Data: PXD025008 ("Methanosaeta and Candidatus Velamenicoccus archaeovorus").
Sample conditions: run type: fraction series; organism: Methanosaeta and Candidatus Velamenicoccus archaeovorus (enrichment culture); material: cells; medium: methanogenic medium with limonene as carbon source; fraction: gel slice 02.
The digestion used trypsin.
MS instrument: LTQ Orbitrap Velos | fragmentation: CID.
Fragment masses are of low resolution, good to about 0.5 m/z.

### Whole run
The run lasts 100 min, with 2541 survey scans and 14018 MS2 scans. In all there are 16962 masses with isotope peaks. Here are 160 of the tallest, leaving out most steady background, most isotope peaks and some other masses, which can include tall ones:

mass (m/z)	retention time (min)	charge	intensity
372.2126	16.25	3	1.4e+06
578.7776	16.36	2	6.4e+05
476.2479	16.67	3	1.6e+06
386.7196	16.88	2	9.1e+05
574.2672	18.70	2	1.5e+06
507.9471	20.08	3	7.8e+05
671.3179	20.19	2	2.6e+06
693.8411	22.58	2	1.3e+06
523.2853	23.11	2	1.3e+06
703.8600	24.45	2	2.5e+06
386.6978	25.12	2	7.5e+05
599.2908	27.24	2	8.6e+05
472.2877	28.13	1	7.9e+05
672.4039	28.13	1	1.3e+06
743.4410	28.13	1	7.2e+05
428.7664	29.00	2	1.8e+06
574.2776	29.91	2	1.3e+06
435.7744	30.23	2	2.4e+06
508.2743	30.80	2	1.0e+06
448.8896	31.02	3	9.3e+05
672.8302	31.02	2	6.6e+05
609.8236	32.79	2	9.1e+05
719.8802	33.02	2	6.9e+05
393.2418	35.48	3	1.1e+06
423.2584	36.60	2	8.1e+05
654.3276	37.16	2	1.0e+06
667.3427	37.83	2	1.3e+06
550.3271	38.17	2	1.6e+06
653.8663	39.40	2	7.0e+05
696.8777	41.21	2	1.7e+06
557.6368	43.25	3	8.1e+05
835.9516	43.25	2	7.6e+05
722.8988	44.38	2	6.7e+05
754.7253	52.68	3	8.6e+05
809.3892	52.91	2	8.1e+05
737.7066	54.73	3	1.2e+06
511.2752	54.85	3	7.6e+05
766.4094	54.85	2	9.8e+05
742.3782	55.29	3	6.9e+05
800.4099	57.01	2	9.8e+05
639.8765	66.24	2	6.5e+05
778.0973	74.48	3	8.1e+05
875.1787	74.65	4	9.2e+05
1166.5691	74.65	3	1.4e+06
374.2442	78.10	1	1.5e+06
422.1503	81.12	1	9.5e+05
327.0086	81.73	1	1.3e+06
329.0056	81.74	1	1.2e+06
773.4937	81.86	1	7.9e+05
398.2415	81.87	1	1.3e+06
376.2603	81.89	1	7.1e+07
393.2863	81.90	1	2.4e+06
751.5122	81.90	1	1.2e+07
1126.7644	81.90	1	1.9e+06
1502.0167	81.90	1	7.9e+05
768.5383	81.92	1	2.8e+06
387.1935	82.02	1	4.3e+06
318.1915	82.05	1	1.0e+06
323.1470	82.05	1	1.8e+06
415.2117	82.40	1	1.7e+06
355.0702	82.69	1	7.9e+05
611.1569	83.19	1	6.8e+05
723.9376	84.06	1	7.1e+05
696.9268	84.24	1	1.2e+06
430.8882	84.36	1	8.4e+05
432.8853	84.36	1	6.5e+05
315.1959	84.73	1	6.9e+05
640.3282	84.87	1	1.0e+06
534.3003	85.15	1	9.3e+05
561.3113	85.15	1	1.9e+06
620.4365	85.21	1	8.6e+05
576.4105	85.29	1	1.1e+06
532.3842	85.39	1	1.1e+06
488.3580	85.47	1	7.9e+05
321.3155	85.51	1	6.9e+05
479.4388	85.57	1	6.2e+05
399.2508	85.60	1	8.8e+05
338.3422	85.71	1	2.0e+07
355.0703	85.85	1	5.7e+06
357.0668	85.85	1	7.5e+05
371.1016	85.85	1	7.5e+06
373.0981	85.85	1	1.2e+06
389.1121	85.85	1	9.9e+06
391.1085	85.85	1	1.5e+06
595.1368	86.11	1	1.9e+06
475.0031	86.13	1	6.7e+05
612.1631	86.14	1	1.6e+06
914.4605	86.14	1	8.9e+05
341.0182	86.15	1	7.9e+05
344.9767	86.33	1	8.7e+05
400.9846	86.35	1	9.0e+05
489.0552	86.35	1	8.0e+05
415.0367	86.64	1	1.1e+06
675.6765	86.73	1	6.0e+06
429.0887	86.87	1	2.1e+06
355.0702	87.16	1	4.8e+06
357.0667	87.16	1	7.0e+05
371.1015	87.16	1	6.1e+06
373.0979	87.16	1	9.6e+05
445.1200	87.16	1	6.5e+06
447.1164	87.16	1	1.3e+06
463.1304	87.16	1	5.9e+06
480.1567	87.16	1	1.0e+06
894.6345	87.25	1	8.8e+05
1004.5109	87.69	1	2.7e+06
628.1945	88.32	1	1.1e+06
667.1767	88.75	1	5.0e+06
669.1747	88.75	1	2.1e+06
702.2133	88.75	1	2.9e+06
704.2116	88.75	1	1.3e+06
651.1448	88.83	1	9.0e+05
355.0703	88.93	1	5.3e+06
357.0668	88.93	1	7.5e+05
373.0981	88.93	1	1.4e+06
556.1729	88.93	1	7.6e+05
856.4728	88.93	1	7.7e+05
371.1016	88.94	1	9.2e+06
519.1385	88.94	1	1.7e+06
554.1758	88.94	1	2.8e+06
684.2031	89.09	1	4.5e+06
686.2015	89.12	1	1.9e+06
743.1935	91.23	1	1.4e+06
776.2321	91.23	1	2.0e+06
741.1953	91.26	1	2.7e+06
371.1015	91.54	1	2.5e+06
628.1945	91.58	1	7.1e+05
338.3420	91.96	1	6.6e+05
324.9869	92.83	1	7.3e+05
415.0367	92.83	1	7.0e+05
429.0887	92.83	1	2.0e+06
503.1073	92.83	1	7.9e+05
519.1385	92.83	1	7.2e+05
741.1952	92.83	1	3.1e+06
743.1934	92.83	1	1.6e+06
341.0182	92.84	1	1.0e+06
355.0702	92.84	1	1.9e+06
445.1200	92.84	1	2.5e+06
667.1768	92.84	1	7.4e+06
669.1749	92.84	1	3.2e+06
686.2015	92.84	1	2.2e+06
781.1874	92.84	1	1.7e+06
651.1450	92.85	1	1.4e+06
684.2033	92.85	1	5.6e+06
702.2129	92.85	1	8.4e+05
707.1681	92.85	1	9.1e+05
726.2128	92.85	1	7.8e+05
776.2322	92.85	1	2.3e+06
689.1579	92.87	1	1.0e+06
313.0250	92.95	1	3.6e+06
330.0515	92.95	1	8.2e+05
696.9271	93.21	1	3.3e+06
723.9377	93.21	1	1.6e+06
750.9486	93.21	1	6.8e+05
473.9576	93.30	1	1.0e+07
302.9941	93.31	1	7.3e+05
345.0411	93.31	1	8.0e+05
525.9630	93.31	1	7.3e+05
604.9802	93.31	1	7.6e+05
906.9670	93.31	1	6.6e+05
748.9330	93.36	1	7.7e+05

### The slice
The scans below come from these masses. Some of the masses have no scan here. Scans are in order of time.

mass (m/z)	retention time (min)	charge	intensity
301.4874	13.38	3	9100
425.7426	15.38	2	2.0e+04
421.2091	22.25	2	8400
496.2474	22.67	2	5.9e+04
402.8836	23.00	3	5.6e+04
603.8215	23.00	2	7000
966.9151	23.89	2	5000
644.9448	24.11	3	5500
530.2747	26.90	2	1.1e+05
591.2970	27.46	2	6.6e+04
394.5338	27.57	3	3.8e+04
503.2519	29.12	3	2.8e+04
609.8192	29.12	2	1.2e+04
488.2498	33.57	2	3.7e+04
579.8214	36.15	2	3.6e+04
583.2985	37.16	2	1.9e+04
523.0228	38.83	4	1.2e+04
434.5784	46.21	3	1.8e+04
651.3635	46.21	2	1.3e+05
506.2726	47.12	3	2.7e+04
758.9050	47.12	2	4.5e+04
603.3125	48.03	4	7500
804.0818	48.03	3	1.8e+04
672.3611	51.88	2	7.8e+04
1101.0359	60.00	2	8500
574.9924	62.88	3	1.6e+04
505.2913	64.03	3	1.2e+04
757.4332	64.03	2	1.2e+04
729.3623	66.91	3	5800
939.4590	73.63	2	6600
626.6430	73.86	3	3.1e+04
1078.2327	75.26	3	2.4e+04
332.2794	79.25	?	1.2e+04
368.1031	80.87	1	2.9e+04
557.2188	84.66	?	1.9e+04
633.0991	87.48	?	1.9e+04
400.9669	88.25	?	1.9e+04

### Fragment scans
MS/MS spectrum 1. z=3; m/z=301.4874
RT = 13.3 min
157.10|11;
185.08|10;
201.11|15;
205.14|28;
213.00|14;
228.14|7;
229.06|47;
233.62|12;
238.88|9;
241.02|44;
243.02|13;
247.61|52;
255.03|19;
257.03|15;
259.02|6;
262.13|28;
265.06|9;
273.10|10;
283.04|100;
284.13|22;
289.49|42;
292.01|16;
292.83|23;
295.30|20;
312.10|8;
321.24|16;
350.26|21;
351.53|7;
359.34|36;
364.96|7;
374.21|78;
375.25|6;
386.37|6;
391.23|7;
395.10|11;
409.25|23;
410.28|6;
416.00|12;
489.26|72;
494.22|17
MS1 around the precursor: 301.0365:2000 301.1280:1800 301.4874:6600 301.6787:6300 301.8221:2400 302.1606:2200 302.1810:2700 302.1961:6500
Peptide call: VHAGEFSR [very low]
Peaks accounted for: y1-18 at 157.10, b5^2 at 247.61, y2 at 262.13, b6-18^2 at 312.10, b6^2 at 321.24, y3-18 at 391.23, y3 at 409.25, y3 M+1 at 410.28, b5 at 494.22

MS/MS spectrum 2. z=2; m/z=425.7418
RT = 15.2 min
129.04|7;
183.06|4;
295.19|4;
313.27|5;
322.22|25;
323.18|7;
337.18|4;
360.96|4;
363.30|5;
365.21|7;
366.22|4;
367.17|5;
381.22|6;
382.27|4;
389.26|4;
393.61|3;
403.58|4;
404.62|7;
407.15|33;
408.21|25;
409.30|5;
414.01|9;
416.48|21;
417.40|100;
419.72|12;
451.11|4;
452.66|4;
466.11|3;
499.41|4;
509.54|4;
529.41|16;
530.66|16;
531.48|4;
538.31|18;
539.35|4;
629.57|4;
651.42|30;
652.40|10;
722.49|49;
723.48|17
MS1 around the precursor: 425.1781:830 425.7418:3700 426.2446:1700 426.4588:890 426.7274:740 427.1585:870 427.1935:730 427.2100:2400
Peptide call: KAISEFR [high]
Peaks accounted for: b3-18 at 295.19, b3 at 313.27, y2 at 322.22, b5 at 529.41, y4 at 538.31, y4 M+1 at 539.35, y5 at 651.42, y5 M+1 at 652.40, y6 at 722.49, y6 M+1 at 723.48

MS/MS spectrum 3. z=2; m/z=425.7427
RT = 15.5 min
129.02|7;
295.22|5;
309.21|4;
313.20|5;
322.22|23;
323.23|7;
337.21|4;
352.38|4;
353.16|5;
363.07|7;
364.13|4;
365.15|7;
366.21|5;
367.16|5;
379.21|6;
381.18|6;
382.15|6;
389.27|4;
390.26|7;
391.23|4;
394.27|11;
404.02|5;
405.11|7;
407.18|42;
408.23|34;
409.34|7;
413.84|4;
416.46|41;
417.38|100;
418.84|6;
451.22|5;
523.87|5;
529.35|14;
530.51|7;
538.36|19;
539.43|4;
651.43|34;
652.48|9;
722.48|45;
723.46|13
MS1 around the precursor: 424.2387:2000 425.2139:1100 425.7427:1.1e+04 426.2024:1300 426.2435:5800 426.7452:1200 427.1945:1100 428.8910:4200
Same precursor as scan 2 and at about the same time. Recurring here: scan 2's b3, b5, y2, y4, y5 and y6.
Peptide call: KAISEFR [high]
Peaks accounted for: b3-18 at 295.22, b3 at 313.20, y2 at 322.22, precursor-18^2 at 416.46, y3 at 451.22, b5 at 529.35, b5 M+1 at 530.51, y4 at 538.36, y4 M+1 at 539.43, y5 at 651.43, y5 M+1 at 652.48, y6 at 722.48, y6 M+1 at 723.46

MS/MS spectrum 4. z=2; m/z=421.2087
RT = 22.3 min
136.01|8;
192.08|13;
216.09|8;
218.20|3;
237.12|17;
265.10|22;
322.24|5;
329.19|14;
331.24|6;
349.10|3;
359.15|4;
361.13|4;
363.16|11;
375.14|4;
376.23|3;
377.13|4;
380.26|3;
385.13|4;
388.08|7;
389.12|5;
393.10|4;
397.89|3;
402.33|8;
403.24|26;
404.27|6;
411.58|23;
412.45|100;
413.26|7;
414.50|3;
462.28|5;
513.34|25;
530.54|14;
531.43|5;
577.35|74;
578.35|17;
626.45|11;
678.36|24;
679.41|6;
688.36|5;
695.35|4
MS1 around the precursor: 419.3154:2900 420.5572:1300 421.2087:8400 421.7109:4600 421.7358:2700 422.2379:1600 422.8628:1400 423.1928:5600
Peptide call: YTDMIAK [high]
Peaks accounted for: y2 at 218.20, a2 at 237.12, b2 at 265.10, y3 at 331.24, b3 at 380.26, precursor-18^2 at 412.45, y4 at 462.28, y5 at 577.35, y5 M+1 at 578.35, y6 at 678.36, y6 M+1 at 679.41, b6 at 695.35

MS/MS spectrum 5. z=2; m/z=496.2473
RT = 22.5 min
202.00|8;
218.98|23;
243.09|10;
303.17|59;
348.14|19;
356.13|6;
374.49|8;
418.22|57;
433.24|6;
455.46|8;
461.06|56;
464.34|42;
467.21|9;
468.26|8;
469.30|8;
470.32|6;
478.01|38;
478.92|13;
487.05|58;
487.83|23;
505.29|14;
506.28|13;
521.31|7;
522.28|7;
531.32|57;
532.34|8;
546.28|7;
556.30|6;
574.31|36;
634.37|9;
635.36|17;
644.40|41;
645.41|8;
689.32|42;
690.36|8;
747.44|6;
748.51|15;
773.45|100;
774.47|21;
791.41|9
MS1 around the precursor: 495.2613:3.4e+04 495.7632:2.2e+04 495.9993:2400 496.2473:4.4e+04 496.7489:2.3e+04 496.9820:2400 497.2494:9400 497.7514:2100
Peptide call: AM(+15.99)ELIDQR [high]
Peaks accounted for: b2 at 218.98, y2 at 303.17, b3 at 348.14, y3 at 418.22, a4 at 433.24, y7^2 or b4 at 461.06, precursor-18^2 at 487.05, y4 at 531.32, y4 M+1 at 532.34, a5 at 546.28, b5-18 at 556.30, b5 at 574.31, y5 at 644.40, y5 M+1 at 645.41, b6 at 689.32, b6 M+1 at 690.36, y6 at 773.45, y6 M+1 at 774.47

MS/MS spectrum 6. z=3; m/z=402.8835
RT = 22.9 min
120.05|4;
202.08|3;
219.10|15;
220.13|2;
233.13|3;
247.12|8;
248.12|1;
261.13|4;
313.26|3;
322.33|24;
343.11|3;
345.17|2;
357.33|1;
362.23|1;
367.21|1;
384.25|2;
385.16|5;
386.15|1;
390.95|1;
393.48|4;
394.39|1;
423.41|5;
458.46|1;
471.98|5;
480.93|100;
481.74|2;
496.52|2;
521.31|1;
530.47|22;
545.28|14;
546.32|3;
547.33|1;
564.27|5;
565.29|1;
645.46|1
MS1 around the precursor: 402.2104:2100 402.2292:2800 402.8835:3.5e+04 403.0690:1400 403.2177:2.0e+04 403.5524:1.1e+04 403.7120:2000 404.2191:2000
Peptide call: FVDSDGKTPLK [high]
Peaks accounted for: a2 at 219.10, b2 at 247.12, y6-18^2 at 313.26, y6^2 at 322.33, y8^2 at 423.41, y9-18^2 at 471.98, y9^2 at 480.93, y10^2 at 530.47, b5 at 564.27, b5 M+1 at 565.29

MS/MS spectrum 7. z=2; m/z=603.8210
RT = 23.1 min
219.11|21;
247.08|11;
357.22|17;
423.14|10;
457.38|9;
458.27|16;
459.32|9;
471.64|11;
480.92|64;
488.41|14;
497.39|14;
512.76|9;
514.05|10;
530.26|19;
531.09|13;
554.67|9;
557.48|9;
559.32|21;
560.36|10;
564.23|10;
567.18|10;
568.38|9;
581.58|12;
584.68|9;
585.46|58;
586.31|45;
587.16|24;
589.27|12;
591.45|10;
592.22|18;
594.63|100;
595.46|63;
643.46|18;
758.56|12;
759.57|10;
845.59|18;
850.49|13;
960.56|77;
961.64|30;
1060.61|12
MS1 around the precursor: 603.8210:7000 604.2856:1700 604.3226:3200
The same neutral mass as scan 6, at another charge and at about the same time. Recurring here: that scan's b2, b5, y9^2 and y10^2.
Peptide call: FVDSDGKTPLK [high]
Peaks accounted for: a2 at 219.11, b2 at 247.08, y3 at 357.22, y4 at 458.27, y9^2 at 480.92, y10^2 at 530.26, b5 at 564.23, precursor-18^2 at 594.63, y6 at 643.46, y7 at 758.56, y8 at 845.59, b8 at 850.49, y9 at 960.56, y9 M+1 at 961.64, b10 at 1060.61

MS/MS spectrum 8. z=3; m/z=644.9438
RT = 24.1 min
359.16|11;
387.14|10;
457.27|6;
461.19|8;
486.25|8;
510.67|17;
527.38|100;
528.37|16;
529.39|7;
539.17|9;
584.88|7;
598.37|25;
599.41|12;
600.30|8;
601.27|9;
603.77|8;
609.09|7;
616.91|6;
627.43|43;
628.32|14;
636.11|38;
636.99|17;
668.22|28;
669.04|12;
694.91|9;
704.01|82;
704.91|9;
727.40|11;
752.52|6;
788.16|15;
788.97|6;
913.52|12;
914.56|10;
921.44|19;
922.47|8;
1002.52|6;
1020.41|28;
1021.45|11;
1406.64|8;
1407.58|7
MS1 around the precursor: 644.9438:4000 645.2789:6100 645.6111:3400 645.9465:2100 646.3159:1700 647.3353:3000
Peptide call: M(+15.99)SQEDEGGAVGEEAPAPSR [fairly high]
Peaks accounted for: y3 at 359.16, y9^2 at 457.27, b9^2 at 461.19, b10^2 at 510.67, y5 at 527.38, y5 M+1 at 528.37, b11^2 at 539.17, y6 at 598.37, b12^2 at 603.77, b13^2 at 668.22, b14-18^2 at 694.91, b14^2 at 704.01, y7 at 727.40, b15^2 at 752.52, b16^2 at 788.16, y9 at 913.52, b9 at 921.44, b9 M+1 at 922.47, b10-18 at 1002.52, b10 at 1020.41, b10 M+1 at 1021.45, b14 at 1406.64, b14 M+1 at 1407.58

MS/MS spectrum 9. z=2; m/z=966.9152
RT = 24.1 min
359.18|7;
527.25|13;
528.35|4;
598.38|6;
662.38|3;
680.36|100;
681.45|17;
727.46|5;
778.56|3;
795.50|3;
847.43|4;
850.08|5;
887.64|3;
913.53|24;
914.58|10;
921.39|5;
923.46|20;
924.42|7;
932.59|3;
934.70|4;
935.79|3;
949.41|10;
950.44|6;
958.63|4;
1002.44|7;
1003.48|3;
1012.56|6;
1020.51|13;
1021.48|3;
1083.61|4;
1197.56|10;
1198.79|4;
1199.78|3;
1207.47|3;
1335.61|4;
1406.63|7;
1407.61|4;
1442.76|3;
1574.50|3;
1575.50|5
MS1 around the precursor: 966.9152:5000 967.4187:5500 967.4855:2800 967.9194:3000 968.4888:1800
Same neutral mass as scan 8, in a different charge state and at about the same time. Recurring here: that scan's b9, b10, b14, y3, y5, y6, y7 and y9.
Peptide call: M(+15.99)SQEDEGGAVGEEAPAPSR [fairly high]
Peaks accounted for: y3 at 359.18, y5 at 527.25, y5 M+1 at 528.35, y6 at 598.38, y7 at 727.46, y17^2 at 850.08, y9 at 913.53, y9 M+1 at 914.58, b9 at 921.39, b10-18 at 1002.44, y10 at 1012.56, b10 at 1020.51, b10 M+1 at 1021.48, y11 at 1083.61, y13 at 1197.56, b13 at 1335.61, b14 at 1406.63, b14 M+1 at 1407.61

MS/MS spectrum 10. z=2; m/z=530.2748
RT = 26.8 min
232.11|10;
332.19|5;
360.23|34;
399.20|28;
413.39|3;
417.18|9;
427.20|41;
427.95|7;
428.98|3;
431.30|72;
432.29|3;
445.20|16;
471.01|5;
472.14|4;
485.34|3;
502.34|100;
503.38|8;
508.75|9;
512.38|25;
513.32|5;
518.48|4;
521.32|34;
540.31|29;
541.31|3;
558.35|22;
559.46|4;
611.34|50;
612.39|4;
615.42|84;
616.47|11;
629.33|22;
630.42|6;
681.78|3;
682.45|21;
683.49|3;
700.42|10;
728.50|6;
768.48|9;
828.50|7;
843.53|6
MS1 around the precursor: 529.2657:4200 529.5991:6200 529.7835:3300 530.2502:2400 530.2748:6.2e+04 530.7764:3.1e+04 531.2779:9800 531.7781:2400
Peptide call: ESDILAAQGR [high]
Peaks accounted for: y2 at 232.11, b3 at 332.19, y3 at 360.23, a4 at 417.18, b4-18 at 427.20, y4 at 431.30, y4 M+1 at 432.29, b4 at 445.20, y5-17 at 485.34, y5 at 502.34, y5 M+1 at 503.38, precursor-18^2 at 521.32, b5-18 at 540.31, b5 at 558.35, b5 M+1 at 559.46, b6-18 at 611.34, y6 at 615.42, y6 M+1 at 616.47, b6 at 629.33, b6 M+1 at 630.42, b7-18 at 682.45, b7-18 M+1 at 683.49, b7 at 700.42, y7 at 728.50, b8 at 828.50, y8 at 843.53

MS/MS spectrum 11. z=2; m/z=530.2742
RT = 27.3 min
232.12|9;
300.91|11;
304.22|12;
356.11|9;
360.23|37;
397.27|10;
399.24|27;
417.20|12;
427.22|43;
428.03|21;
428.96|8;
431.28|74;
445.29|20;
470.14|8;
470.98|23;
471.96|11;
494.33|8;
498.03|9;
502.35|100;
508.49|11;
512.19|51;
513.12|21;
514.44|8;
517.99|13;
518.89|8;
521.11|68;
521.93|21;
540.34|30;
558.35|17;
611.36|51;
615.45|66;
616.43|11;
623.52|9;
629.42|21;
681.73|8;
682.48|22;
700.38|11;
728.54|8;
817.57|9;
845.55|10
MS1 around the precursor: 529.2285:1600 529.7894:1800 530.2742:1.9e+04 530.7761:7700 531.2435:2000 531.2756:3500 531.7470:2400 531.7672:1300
Same precursor as scan 10 and at about the same time. Shared peaks include scan 10's b6, b7, y2, y3, y4, y5, y6 and y7.
Peptide call: ESDILAAQGR [high]
Peaks accounted for: y2 at 232.12, a3 at 304.22, y3 at 360.23, a4 at 417.20, b4-18 at 427.22, y4 at 431.28, b4 at 445.29, y5 at 502.35, precursor-18^2 at 521.11, b5-18 at 540.34, b5 at 558.35, b6-18 at 611.36, y6 at 615.45, y6 M+1 at 616.43, b6 at 629.42, b7-18 at 682.48, b7 at 700.38, y7 at 728.54

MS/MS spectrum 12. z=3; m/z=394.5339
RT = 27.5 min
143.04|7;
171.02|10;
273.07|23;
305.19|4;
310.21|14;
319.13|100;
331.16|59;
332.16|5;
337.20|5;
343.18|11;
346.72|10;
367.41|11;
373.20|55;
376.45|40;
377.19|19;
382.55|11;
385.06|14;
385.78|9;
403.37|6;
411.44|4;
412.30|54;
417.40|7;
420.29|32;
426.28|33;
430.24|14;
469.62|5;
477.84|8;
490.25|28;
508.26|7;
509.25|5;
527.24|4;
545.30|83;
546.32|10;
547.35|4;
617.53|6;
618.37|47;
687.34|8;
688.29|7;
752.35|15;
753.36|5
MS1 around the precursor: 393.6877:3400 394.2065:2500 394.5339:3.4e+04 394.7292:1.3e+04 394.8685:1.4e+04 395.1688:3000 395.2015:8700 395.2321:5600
Peptide call: KVDFM(+15.99)DVSPK [high]
Peaks accounted for: y5^2 at 273.07, b5-18^2 at 310.21, b5^2 at 319.13, y3 at 331.16, b3 at 343.18, y6^2 at 346.72, b6^2 at 376.45, y7^2 at 420.29, b7^2 at 426.28, y4 at 430.24, b8^2 at 469.62, y8^2 at 477.84, b4 at 490.25, y5 at 545.30, y5 M+1 at 546.32, b6 at 752.35, b6 M+1 at 753.36

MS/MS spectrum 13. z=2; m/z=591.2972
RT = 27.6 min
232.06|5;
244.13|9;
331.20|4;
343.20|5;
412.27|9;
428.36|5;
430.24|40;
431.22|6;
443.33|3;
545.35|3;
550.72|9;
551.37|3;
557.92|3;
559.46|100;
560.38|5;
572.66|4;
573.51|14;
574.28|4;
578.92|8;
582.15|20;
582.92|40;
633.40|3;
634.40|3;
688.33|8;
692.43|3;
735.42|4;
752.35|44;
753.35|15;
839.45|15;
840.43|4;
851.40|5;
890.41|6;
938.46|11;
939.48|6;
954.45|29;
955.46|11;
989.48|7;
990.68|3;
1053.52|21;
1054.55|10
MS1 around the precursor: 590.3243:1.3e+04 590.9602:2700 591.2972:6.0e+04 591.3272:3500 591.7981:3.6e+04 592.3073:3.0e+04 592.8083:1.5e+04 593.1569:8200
Same neutral mass as scan 12, at another charge and at about the same time. Recurring here: scan 12's b3, b6, y3, y4 and y5.
Peptide call: KVDFM(+15.99)DVSPK [high]
Peaks accounted for: y2 at 244.13, y3 at 331.20, b3 at 343.20, y4-18 at 412.27, y4 at 430.24, y4 M+1 at 431.22, y5 at 545.35, precursor-18^2 at 582.15, y6 at 692.43, b6-17 at 735.42, b6 at 752.35, b6 M+1 at 753.35, y7 at 839.45, y7 M+1 at 840.43, b7 at 851.40, b8 at 938.46, b8 M+1 at 939.48, y8 at 954.45, y8 M+1 at 955.46, y9 at 1053.52, y9 M+1 at 1054.55

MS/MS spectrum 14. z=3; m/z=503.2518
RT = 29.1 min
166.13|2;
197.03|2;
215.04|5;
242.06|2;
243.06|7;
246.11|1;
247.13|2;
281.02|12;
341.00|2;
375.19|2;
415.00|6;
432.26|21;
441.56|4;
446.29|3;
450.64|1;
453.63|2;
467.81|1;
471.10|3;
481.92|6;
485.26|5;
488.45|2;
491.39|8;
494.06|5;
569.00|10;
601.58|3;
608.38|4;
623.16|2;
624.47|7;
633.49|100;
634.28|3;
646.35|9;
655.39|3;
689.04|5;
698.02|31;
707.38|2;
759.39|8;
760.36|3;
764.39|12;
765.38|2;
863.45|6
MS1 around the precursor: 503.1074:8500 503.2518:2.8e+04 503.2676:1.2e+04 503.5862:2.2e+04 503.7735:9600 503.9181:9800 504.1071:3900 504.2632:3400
Peptide call: IEESREM(+15.99)ESLLR [high]
Peaks accounted for: a2 at 215.04, b2 at 243.06, b7^2 at 446.29, y9^2 at 569.00, y10-18^2 at 624.47, y10^2 at 633.49, y11^2 at 698.02, y6 at 764.39, y6 M+1 at 765.38

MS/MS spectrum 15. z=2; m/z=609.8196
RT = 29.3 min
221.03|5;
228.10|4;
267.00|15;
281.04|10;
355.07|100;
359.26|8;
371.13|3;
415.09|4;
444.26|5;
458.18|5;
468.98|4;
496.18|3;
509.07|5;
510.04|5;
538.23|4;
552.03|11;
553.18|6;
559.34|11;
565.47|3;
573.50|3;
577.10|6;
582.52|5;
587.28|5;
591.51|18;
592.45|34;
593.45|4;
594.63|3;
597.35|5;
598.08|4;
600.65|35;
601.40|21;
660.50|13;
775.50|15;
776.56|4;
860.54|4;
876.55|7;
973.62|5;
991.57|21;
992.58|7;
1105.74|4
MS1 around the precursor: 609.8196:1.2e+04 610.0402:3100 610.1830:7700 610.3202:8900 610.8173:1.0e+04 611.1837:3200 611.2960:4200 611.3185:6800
Peptide call: INDTDTTVLAR [high]
Peaks accounted for: b2 at 228.10, y3 at 359.26, b4 at 444.26, b5 or y5 at 559.34, precursor-18^2 at 600.65, y6 at 660.50, y7 at 775.50, y7 M+1 at 776.56, b8 at 860.54, y8 at 876.55, y9 at 991.57, y9 M+1 at 992.58, y10 at 1105.74

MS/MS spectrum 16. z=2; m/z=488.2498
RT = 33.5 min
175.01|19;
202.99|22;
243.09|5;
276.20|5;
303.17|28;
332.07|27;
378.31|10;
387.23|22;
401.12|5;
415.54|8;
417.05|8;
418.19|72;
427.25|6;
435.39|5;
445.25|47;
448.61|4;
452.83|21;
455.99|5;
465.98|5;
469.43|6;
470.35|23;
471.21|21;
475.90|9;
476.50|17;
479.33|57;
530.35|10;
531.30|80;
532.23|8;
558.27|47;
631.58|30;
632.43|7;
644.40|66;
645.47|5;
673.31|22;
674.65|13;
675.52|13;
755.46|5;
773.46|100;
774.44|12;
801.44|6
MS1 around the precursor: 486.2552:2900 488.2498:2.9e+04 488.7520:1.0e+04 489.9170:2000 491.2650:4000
Compared with scan 5, this peptide measures about 16.00 Da lighter. Shared peaks include that scan's y2, y3, y4, y5 and y6. Moved by the same mass: that scan's b2 to 202.99, b3 to 332.07, b5 to 558.27, b6 to 673.31.
Peptide call: AMELIDQR [high]
Peaks accounted for: y1 or a2 at 175.01, b2 at 202.99, y2 at 303.17, b3 at 332.07, y6-18^2 at 378.31, y6^2 at 387.23, y3-17 at 401.12, y3 at 418.19, b4-18 at 427.25, b4 at 445.25, y7^2 at 452.83, precursor-18^2 at 479.33, y4 at 531.30, y4 M+1 at 532.23, b5 at 558.27, y5 at 644.40, y5 M+1 at 645.47, b6 at 673.31, y6-18 at 755.46, y6 at 773.46, y6 M+1 at 774.44, b7 at 801.44

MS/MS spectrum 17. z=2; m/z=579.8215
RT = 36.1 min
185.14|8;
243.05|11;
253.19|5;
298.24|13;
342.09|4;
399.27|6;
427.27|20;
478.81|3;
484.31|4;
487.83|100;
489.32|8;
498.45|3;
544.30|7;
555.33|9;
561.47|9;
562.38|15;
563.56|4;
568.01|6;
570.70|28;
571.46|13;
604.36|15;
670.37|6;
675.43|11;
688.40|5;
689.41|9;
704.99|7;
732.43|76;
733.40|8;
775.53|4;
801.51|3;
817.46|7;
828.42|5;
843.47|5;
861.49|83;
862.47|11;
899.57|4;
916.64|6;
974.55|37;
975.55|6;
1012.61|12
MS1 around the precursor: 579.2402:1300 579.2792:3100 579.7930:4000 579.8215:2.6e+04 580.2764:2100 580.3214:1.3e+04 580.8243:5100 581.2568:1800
Peptide call: ALIEGADGTALK [high]
Peaks accounted for: b2 at 185.14, b3 at 298.24, a4 at 399.27, b4 at 427.27, y10-18^2 at 478.81, b5 at 484.31, y10^2 at 487.83, y5 at 489.32, y11^2 at 544.30, b6 at 555.33, precursor-18^2 at 570.70, y6 at 604.36, b7 at 670.37, y7 at 675.43, y8 at 732.43, y8 M+1 at 733.40, b9 at 828.42, y9-18 at 843.47, y9 at 861.49, y9 M+1 at 862.47, b10 at 899.57, y10 at 974.55, y10 M+1 at 975.55, b11 at 1012.61

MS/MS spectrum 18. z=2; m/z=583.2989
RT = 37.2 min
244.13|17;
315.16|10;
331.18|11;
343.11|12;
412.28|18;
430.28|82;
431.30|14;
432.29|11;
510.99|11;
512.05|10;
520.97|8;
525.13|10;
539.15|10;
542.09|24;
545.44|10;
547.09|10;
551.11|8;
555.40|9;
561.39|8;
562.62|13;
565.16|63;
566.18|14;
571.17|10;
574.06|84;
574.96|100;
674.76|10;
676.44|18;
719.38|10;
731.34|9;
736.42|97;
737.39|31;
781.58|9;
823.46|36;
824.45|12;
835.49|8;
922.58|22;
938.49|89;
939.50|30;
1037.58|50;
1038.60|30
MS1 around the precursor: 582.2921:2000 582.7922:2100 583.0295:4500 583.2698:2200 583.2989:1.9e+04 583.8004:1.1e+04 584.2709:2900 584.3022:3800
Against scan 13, the neutral mass is about 16.00 Da lighter. The peaks in common include that scan's b3, y2, y3, y4 and y5. Shifted by that mass: scan 13's b6 to 736.42, b7 to 835.49, b8 to 922.58, y6 to 676.44, y7 to 823.46.
Peptide call: KVDFMDVSPK [high]
Peaks accounted for: y2 at 244.13, a3 at 315.16, y3 at 331.18, b3 at 343.11, y4-18 or y7^2 at 412.28, y4 at 430.28, y4 M+1 at 431.30, y5 at 545.44, precursor-18^2 at 574.06, y6 at 676.44, b6-17 at 719.38, b6 at 736.42, b6 M+1 at 737.39, y7 at 823.46, y7 M+1 at 824.45, b7 at 835.49, b8 at 922.58, y8 at 938.49, y8 M+1 at 939.50, y9 at 1037.58, y9 M+1 at 1038.60

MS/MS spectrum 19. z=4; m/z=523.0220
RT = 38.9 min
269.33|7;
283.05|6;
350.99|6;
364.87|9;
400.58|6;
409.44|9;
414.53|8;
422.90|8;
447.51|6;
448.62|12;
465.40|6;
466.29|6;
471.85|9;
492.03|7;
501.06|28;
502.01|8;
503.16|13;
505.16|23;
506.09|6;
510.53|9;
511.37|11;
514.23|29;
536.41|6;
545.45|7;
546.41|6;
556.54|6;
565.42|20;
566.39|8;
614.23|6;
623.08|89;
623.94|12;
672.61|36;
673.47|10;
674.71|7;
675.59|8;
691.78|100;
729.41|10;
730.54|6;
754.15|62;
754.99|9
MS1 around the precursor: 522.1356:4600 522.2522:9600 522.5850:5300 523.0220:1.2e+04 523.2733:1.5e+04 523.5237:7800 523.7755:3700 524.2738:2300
Peptide call: QFHAVYVDEEKNQLIQK [high]
Peaks accounted for: b8-18^2 at 471.85, y8^2 at 501.06, y12^3 at 503.16, b9^2 at 545.45, y9^2 or b5-18 at 565.42, y10^2 at 623.08, y11^2 at 672.61, b6-17 at 729.41, b6-17 M+1 at 730.54, y12^2 at 754.15

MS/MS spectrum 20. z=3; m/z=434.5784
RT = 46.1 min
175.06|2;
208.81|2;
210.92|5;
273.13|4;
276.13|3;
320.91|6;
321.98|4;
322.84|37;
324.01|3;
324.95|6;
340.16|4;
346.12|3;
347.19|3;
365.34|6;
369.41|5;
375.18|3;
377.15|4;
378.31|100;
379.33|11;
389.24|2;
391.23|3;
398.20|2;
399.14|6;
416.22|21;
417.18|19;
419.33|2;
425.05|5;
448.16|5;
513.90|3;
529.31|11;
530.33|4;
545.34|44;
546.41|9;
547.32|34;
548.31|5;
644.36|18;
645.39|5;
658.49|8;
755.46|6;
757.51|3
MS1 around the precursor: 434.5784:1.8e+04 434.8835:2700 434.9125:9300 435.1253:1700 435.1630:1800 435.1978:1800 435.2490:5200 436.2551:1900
Peptide call: FQTAVPIEQLR [high]
Peaks accounted for: y1 at 175.06, y4^2 at 273.13, b2 at 276.13, b6^2 at 322.84, b3 at 377.15, y6^2 at 378.31, y3 at 416.22, b4 at 448.16, y9^2 at 513.90, b5-18 at 529.31, y4 at 545.34, y4 M+1 at 546.41, b5 at 547.32, b5 M+1 at 548.31, b6 at 644.36, b6 M+1 at 645.39, y5 at 658.49, y6 at 755.46, b7 at 757.51

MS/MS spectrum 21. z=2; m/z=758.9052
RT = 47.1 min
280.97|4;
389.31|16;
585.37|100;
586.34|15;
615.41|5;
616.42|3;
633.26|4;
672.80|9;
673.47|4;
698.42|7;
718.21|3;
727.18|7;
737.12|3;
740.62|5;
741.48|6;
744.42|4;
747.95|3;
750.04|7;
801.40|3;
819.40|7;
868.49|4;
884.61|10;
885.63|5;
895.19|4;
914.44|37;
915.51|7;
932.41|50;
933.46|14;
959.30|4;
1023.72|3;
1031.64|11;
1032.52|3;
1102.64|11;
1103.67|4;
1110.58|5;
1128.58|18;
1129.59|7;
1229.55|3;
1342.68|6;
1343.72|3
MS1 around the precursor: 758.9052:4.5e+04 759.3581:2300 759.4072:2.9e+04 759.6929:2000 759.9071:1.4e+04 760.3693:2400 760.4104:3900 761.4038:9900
Peptide call: ATLEAM(+15.99)EGLPVTIR [high]
Peaks accounted for: y3 at 389.31, y5 at 585.37, y5 M+1 at 586.34, b6-18 at 615.41, b6 at 633.26, y12^2 at 672.80, y6 at 698.42, b7-18 at 744.42, precursor-18^2 at 750.04, b8-18 at 801.40, b8 at 819.40, y8 at 884.61, y8 M+1 at 885.63, b9-18 at 914.44, b9-18 M+1 at 915.51, b9 at 932.41, b9 M+1 at 933.46, y9 at 1031.64, y9 M+1 at 1032.52, y10 at 1102.64, y10 M+1 at 1103.67, b11-18 at 1110.58, b11 at 1128.58, b11 M+1 at 1129.59, b12 at 1229.55, b13 at 1342.68, b13 M+1 at 1343.72

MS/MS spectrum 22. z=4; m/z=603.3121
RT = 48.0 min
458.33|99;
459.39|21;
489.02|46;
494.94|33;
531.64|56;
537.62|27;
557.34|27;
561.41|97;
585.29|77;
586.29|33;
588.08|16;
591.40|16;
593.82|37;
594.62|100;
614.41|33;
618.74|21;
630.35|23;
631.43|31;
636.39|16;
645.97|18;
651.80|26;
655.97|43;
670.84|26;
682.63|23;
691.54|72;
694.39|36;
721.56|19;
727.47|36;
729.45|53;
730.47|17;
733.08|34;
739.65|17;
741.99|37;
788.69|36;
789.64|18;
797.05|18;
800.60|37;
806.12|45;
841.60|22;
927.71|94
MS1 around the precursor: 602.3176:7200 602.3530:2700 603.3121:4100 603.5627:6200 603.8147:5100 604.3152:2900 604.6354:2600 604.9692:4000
Peptide call: VNVSEPDRAEAAAATQADGVGLLR [high]
Peaks accounted for: y4 at 458.33, y4 M+1 at 459.39, y5 at 557.34, y6 at 614.41, b13^2 at 655.97, b14^2 at 691.54, y7 at 729.45, y7 M+1 at 730.47, y22^3 or b15-18^2 at 733.08, b15^2 at 741.99, b16-18^2 at 797.05, y8 at 800.60, b16^2 at 806.12, b17^2 at 841.60, b19^2 at 927.71

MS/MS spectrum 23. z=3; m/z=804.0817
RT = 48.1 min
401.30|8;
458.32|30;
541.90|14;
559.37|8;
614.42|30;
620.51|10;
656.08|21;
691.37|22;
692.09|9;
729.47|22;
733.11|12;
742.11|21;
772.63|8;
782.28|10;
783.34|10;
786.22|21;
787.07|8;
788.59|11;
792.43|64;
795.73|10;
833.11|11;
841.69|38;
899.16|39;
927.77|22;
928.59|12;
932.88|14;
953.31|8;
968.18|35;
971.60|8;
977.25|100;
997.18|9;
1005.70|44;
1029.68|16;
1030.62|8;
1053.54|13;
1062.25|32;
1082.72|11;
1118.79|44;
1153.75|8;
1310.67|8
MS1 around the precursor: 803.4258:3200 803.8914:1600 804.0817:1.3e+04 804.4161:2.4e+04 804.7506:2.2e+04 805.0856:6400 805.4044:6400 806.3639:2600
Same neutral mass as scan 22, at another charge and at about the same time. The peaks in common include that scan's b13^2, b14^2, b15^2, b17^2, b19^2, y4, y6 and y7.
Peptide call: VNVSEPDRAEAAAATQADGVGLLR [high]
Peaks accounted for: y3 at 401.30, y4 at 458.32, y6 at 614.42, b12^2 at 620.51, b13^2 at 656.08, b14^2 at 691.37, y7 at 729.47, b15-18^2 or y22^3 at 733.11, b15^2 at 742.11, b17^2 at 841.69, b18^2 at 899.16, b19^2 at 927.77, y9 at 928.59, b20-18^2 at 968.18, b20^2 at 977.25, y20-18^2 or b21-17^2 at 997.18, b21^2 at 1005.70, y10 at 1029.68, y10 M+1 at 1030.62, b22^2 at 1062.25, y11-18 at 1082.72, b23^2 at 1118.79, b13 at 1310.67

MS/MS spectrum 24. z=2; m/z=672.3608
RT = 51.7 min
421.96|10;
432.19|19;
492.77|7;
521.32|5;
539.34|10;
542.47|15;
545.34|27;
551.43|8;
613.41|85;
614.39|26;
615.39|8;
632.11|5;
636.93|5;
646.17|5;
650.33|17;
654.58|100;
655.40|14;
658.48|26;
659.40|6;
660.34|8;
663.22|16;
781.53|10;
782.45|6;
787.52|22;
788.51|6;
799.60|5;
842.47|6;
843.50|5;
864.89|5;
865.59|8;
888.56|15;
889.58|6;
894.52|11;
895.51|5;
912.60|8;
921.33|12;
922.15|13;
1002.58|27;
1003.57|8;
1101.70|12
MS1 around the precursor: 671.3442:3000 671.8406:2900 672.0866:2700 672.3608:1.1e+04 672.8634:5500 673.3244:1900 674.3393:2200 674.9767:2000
Peptide call: no confident match

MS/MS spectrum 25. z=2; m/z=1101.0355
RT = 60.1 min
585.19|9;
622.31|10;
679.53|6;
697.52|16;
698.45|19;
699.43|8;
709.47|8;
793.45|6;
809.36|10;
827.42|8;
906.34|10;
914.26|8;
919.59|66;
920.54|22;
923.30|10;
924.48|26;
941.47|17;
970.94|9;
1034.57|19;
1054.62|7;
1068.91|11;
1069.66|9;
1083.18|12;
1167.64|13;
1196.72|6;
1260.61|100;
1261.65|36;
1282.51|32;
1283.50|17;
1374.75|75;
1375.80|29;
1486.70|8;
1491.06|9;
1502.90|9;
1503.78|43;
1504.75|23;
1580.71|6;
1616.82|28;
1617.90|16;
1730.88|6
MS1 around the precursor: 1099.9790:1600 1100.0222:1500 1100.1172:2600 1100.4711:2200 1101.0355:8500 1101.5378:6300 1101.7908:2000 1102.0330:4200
Peptide call: GEGDLILENPEDPLSGGM(+15.99)TIK [fairly high]
Peaks accounted for: b6 at 585.19, y6 at 622.31, b7 at 698.45, b7 M+1 at 699.43, y7 at 709.47, b8-18 at 809.36, b8 at 827.42, y9 at 919.59, y9 M+1 at 920.54, b9-17 at 924.48, b9 at 941.47, y10 at 1034.57, b11 at 1167.64, y12 at 1260.61, y12 M+1 at 1261.65, b12 at 1282.51, b12 M+1 at 1283.50, y13 at 1374.75, y13 M+1 at 1375.80, y14-17 at 1486.70, y14 at 1503.78, y14 M+1 at 1504.75, y15 at 1616.82, y15 M+1 at 1617.90

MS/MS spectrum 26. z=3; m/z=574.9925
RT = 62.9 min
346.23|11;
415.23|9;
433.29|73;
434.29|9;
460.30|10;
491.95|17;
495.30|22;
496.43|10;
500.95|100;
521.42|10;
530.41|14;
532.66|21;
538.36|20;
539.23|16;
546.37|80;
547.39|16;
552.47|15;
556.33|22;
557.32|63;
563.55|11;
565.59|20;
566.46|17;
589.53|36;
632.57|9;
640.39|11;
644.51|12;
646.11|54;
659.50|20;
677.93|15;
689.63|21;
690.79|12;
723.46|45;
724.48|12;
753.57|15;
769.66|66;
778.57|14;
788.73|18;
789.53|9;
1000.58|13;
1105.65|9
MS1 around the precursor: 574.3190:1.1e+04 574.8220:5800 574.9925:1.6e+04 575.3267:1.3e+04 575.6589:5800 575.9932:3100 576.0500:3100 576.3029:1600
Peptide call: GKPLVDLPDELLSQAK [high]
Peaks accounted for: y3 at 346.23, y4-18 at 415.23, y4 at 433.29, y4 M+1 at 434.29, y9-18^2 at 491.95, b5 at 495.30, y9^2 at 500.95, y5 at 546.37, y5 M+1 at 547.39, y15^3 at 556.33, y10^2 at 557.32, b11^2 at 589.53, b12^2 at 646.11, y6 at 659.50, b13^2 at 689.63, b7 at 723.46, b7 M+1 at 724.48, b14^2 at 753.57, y14^2 at 769.66, y9 at 1000.58

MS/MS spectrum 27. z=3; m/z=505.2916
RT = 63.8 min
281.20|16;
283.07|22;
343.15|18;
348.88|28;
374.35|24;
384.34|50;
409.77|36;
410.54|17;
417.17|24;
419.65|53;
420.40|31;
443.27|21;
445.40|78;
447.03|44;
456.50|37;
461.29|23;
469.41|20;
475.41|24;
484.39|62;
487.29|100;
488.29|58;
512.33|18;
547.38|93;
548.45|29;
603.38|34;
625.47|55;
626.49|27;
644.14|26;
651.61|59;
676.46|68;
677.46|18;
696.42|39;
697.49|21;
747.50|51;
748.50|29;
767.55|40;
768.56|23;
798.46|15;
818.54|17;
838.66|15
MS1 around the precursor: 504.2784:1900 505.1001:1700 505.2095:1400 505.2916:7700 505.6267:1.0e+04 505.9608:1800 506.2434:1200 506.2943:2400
Peptide call: LVVEAIAAAEPFGVK [high]
Peaks accounted for: b7^2 at 348.88, y7^2 at 374.35, b8^2 at 384.34, y8^2 at 409.77, b9^2 at 419.65, y9^2 at 445.40, b10-18^2 at 475.41, b10^2 at 484.39, b5 at 512.33, y5 at 547.38, y5 M+1 at 548.45, b6 at 625.47, b6 M+1 at 626.49, y13^2 at 651.61, y6 at 676.46, y6 M+1 at 677.46, b7 at 696.42, b7 M+1 at 697.49, y7 at 747.50, y7 M+1 at 748.50, b8 at 767.55, b8 M+1 at 768.56, y8 at 818.54, b9 at 838.66

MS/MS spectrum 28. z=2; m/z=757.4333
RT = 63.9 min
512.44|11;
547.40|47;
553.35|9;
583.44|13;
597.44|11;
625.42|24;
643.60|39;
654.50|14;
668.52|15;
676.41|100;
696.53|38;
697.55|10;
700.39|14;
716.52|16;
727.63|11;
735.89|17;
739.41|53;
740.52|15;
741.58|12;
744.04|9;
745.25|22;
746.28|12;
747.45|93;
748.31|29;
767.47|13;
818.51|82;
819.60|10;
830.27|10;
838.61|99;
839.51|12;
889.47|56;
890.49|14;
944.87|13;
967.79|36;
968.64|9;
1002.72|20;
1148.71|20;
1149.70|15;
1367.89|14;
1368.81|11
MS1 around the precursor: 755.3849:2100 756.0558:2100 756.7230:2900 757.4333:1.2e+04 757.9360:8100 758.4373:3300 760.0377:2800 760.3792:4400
The same neutral mass as scan 27, in a different charge state and at about the same time. The peaks in common include scan 27's b6, b7, b8, b9, y5, y6, y7 and y8.
Peptide call: LVVEAIAAAEPFGVK [high]
Peaks accounted for: b5 at 512.44, y5 at 547.40, a6 at 597.44, b6 at 625.42, a7 at 668.52, y6 at 676.41, b7 at 696.53, b7 M+1 at 697.55, y7 at 747.45, y7 M+1 at 748.31, b8 at 767.47, y8 at 818.51, y8 M+1 at 819.60, b9 at 838.61, b9 M+1 at 839.51, y9 at 889.47, y9 M+1 at 890.49, b10 at 967.79, b10 M+1 at 968.64, y10 at 1002.72, b14 at 1367.89, b14 M+1 at 1368.81

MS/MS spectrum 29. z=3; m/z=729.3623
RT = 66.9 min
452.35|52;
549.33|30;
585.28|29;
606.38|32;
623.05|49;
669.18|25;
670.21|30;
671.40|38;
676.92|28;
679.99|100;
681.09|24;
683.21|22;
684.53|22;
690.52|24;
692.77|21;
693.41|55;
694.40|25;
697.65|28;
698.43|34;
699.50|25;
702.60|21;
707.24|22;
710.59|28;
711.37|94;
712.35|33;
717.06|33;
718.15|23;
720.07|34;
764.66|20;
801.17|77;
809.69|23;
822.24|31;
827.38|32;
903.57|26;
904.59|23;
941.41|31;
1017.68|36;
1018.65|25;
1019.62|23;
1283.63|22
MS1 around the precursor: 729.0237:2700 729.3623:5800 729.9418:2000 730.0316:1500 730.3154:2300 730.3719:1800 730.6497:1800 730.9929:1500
Peptide call: GEGDLILENPEDPLSGGMTIK selected as M+1 [fairly high]
Peaks accounted for: y9^2 at 452.35, y5 at 549.33, b6 at 585.28, y6 at 606.38, y12^2 at 623.05, y13^2 at 679.99, b13^2 at 690.52, y7 at 693.41, y7 M+1 at 694.40, b7 at 698.43, y15^2 at 801.17, b8 at 827.38, y9 at 903.57, b9 at 941.41

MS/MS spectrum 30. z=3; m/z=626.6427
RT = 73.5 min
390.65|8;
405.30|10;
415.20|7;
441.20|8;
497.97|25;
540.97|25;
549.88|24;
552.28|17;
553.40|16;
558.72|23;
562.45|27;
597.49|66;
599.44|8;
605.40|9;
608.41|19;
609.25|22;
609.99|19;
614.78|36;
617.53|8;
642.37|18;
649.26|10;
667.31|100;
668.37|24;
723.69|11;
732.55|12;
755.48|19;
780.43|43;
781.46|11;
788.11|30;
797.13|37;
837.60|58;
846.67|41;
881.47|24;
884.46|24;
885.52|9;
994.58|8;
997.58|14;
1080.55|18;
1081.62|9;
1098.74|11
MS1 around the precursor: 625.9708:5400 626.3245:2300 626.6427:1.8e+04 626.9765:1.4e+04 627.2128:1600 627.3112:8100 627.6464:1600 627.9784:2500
Peptide call: GEVEQVLELTLDM(+15.99)TER [high]
Peaks accounted for: y6^2 at 390.65, y3 at 405.30, b4 at 415.20, y8^2 at 497.97, b10-18^2 at 540.97, b10^2 at 549.88, y4 at 552.28, y9^2 at 562.45, b11-18^2 at 597.49, y10-18^2 at 609.99, b6 at 642.37, y5-18 at 649.26, y5 at 667.31, y12^2 at 732.55, b7 at 755.48, y6 at 780.43, y6 M+1 at 781.46, b14^2 at 788.11, y13^2 at 797.13, y14-18^2 at 837.60, y14^2 at 846.67, y7 at 881.47, b8 at 884.46, b8 M+1 at 885.52, y8 at 994.58, b9 at 997.58, b10 at 1098.74

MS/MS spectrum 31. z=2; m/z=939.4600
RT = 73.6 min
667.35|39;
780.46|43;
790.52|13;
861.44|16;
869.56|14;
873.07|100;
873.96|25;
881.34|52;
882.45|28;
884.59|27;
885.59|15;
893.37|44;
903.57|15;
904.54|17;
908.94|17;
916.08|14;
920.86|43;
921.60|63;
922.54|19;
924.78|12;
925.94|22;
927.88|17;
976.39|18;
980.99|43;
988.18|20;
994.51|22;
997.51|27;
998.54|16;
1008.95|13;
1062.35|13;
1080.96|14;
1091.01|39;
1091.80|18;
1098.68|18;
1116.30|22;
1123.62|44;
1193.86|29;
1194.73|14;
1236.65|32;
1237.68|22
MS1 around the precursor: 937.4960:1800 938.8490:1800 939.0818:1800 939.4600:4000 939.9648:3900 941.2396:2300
The same neutral mass as scan 30, at another charge and at about the same time. Recurring here: that scan's b8, b9, b10, y5, y6, y7 and y8.
Peptide call: GEVEQVLELTLDM(+15.99)TER [fairly high]
Peaks accounted for: y5 at 667.35, y6 at 780.46, y7 at 881.34, y7 M+1 at 882.45, b8 at 884.59, b8 M+1 at 885.59, y8 at 994.51, b9 at 997.51, b9 M+1 at 998.54, b10 at 1098.68, y9 at 1123.62, y10 at 1236.65, y10 M+1 at 1237.68

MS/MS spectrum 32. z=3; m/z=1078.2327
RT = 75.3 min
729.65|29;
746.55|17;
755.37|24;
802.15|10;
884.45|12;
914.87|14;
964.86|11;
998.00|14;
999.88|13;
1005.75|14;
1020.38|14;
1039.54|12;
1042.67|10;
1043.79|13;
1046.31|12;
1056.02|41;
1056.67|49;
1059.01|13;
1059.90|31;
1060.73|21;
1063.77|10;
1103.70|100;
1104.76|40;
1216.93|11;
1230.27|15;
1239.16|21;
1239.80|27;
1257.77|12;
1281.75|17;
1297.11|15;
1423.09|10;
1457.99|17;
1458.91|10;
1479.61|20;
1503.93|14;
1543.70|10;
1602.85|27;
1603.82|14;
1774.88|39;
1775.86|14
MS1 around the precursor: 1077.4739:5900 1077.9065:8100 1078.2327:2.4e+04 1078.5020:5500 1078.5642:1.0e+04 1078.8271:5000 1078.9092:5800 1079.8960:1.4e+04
Peptide call: VAELNLDPEYLM(+15.99)VVGDPGSIPFISTGLIQK selected as M+1 [fairly high]
Peaks accounted for: y7 at 746.55, b7 at 755.37, b14^2 at 802.15, y18^2 at 914.87, b20-18^2 at 1056.02, y10 at 1103.70, y10 M+1 at 1104.76, y11 at 1216.93, y23-18^2 at 1230.27, y23^2 at 1239.16, b11 at 1257.77, y24^2 at 1297.11, b27^2 at 1423.09, y14 or y27-18^2 at 1457.99, b28^2 at 1479.61, b13 at 1503.93, b29^2 at 1543.70, b14 at 1602.85, b14 M+1 at 1603.82, b16 at 1774.88, b16 M+1 at 1775.86

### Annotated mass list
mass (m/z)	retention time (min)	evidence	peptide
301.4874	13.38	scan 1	VHAGEFSR (only a guess)
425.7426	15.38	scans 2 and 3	KAISEFR
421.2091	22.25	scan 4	YTDMIAK
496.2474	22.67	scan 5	AM(+15.99)ELIDQR
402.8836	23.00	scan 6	FVDSDGKTPLK
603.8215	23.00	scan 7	FVDSDGKTPLK
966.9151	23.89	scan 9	M(+15.99)SQEDEGGAVGEEAPAPSR
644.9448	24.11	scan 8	M(+15.99)SQEDEGGAVGEEAPAPSR
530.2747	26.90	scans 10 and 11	ESDILAAQGR
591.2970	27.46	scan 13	KVDFM(+15.99)DVSPK
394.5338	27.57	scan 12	KVDFM(+15.99)DVSPK
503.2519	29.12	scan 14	IEESREM(+15.99)ESLLR
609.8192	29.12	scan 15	INDTDTTVLAR
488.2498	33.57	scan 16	AMELIDQR
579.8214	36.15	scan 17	ALIEGADGTALK
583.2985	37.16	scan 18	KVDFMDVSPK
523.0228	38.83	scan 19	QFHAVYVDEEKNQLIQK
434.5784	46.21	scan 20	FQTAVPIEQLR
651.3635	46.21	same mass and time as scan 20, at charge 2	FQTAVPIEQLR
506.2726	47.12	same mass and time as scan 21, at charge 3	ATLEAM(+15.99)EGLPVTIR
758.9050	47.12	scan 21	ATLEAM(+15.99)EGLPVTIR
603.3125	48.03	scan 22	VNVSEPDRAEAAAATQADGVGLLR
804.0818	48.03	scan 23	VNVSEPDRAEAAAATQADGVGLLR
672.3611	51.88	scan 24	unknown
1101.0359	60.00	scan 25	GEGDLILENPEDPLSGGM(+15.99)TIK
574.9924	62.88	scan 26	GKPLVDLPDELLSQAK
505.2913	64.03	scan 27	LVVEAIAAAEPFGVK
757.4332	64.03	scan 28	LVVEAIAAAEPFGVK
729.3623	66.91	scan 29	GEGDLILENPEDPLSGGMTIK selected as M+1
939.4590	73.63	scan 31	GEVEQVLELTLDM(+15.99)TER
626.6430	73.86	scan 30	GEVEQVLELTLDM(+15.99)TER
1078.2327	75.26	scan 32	VAELNLDPEYLM(+15.99)VVGDPGSIPFISTGLIQK selected as M+1
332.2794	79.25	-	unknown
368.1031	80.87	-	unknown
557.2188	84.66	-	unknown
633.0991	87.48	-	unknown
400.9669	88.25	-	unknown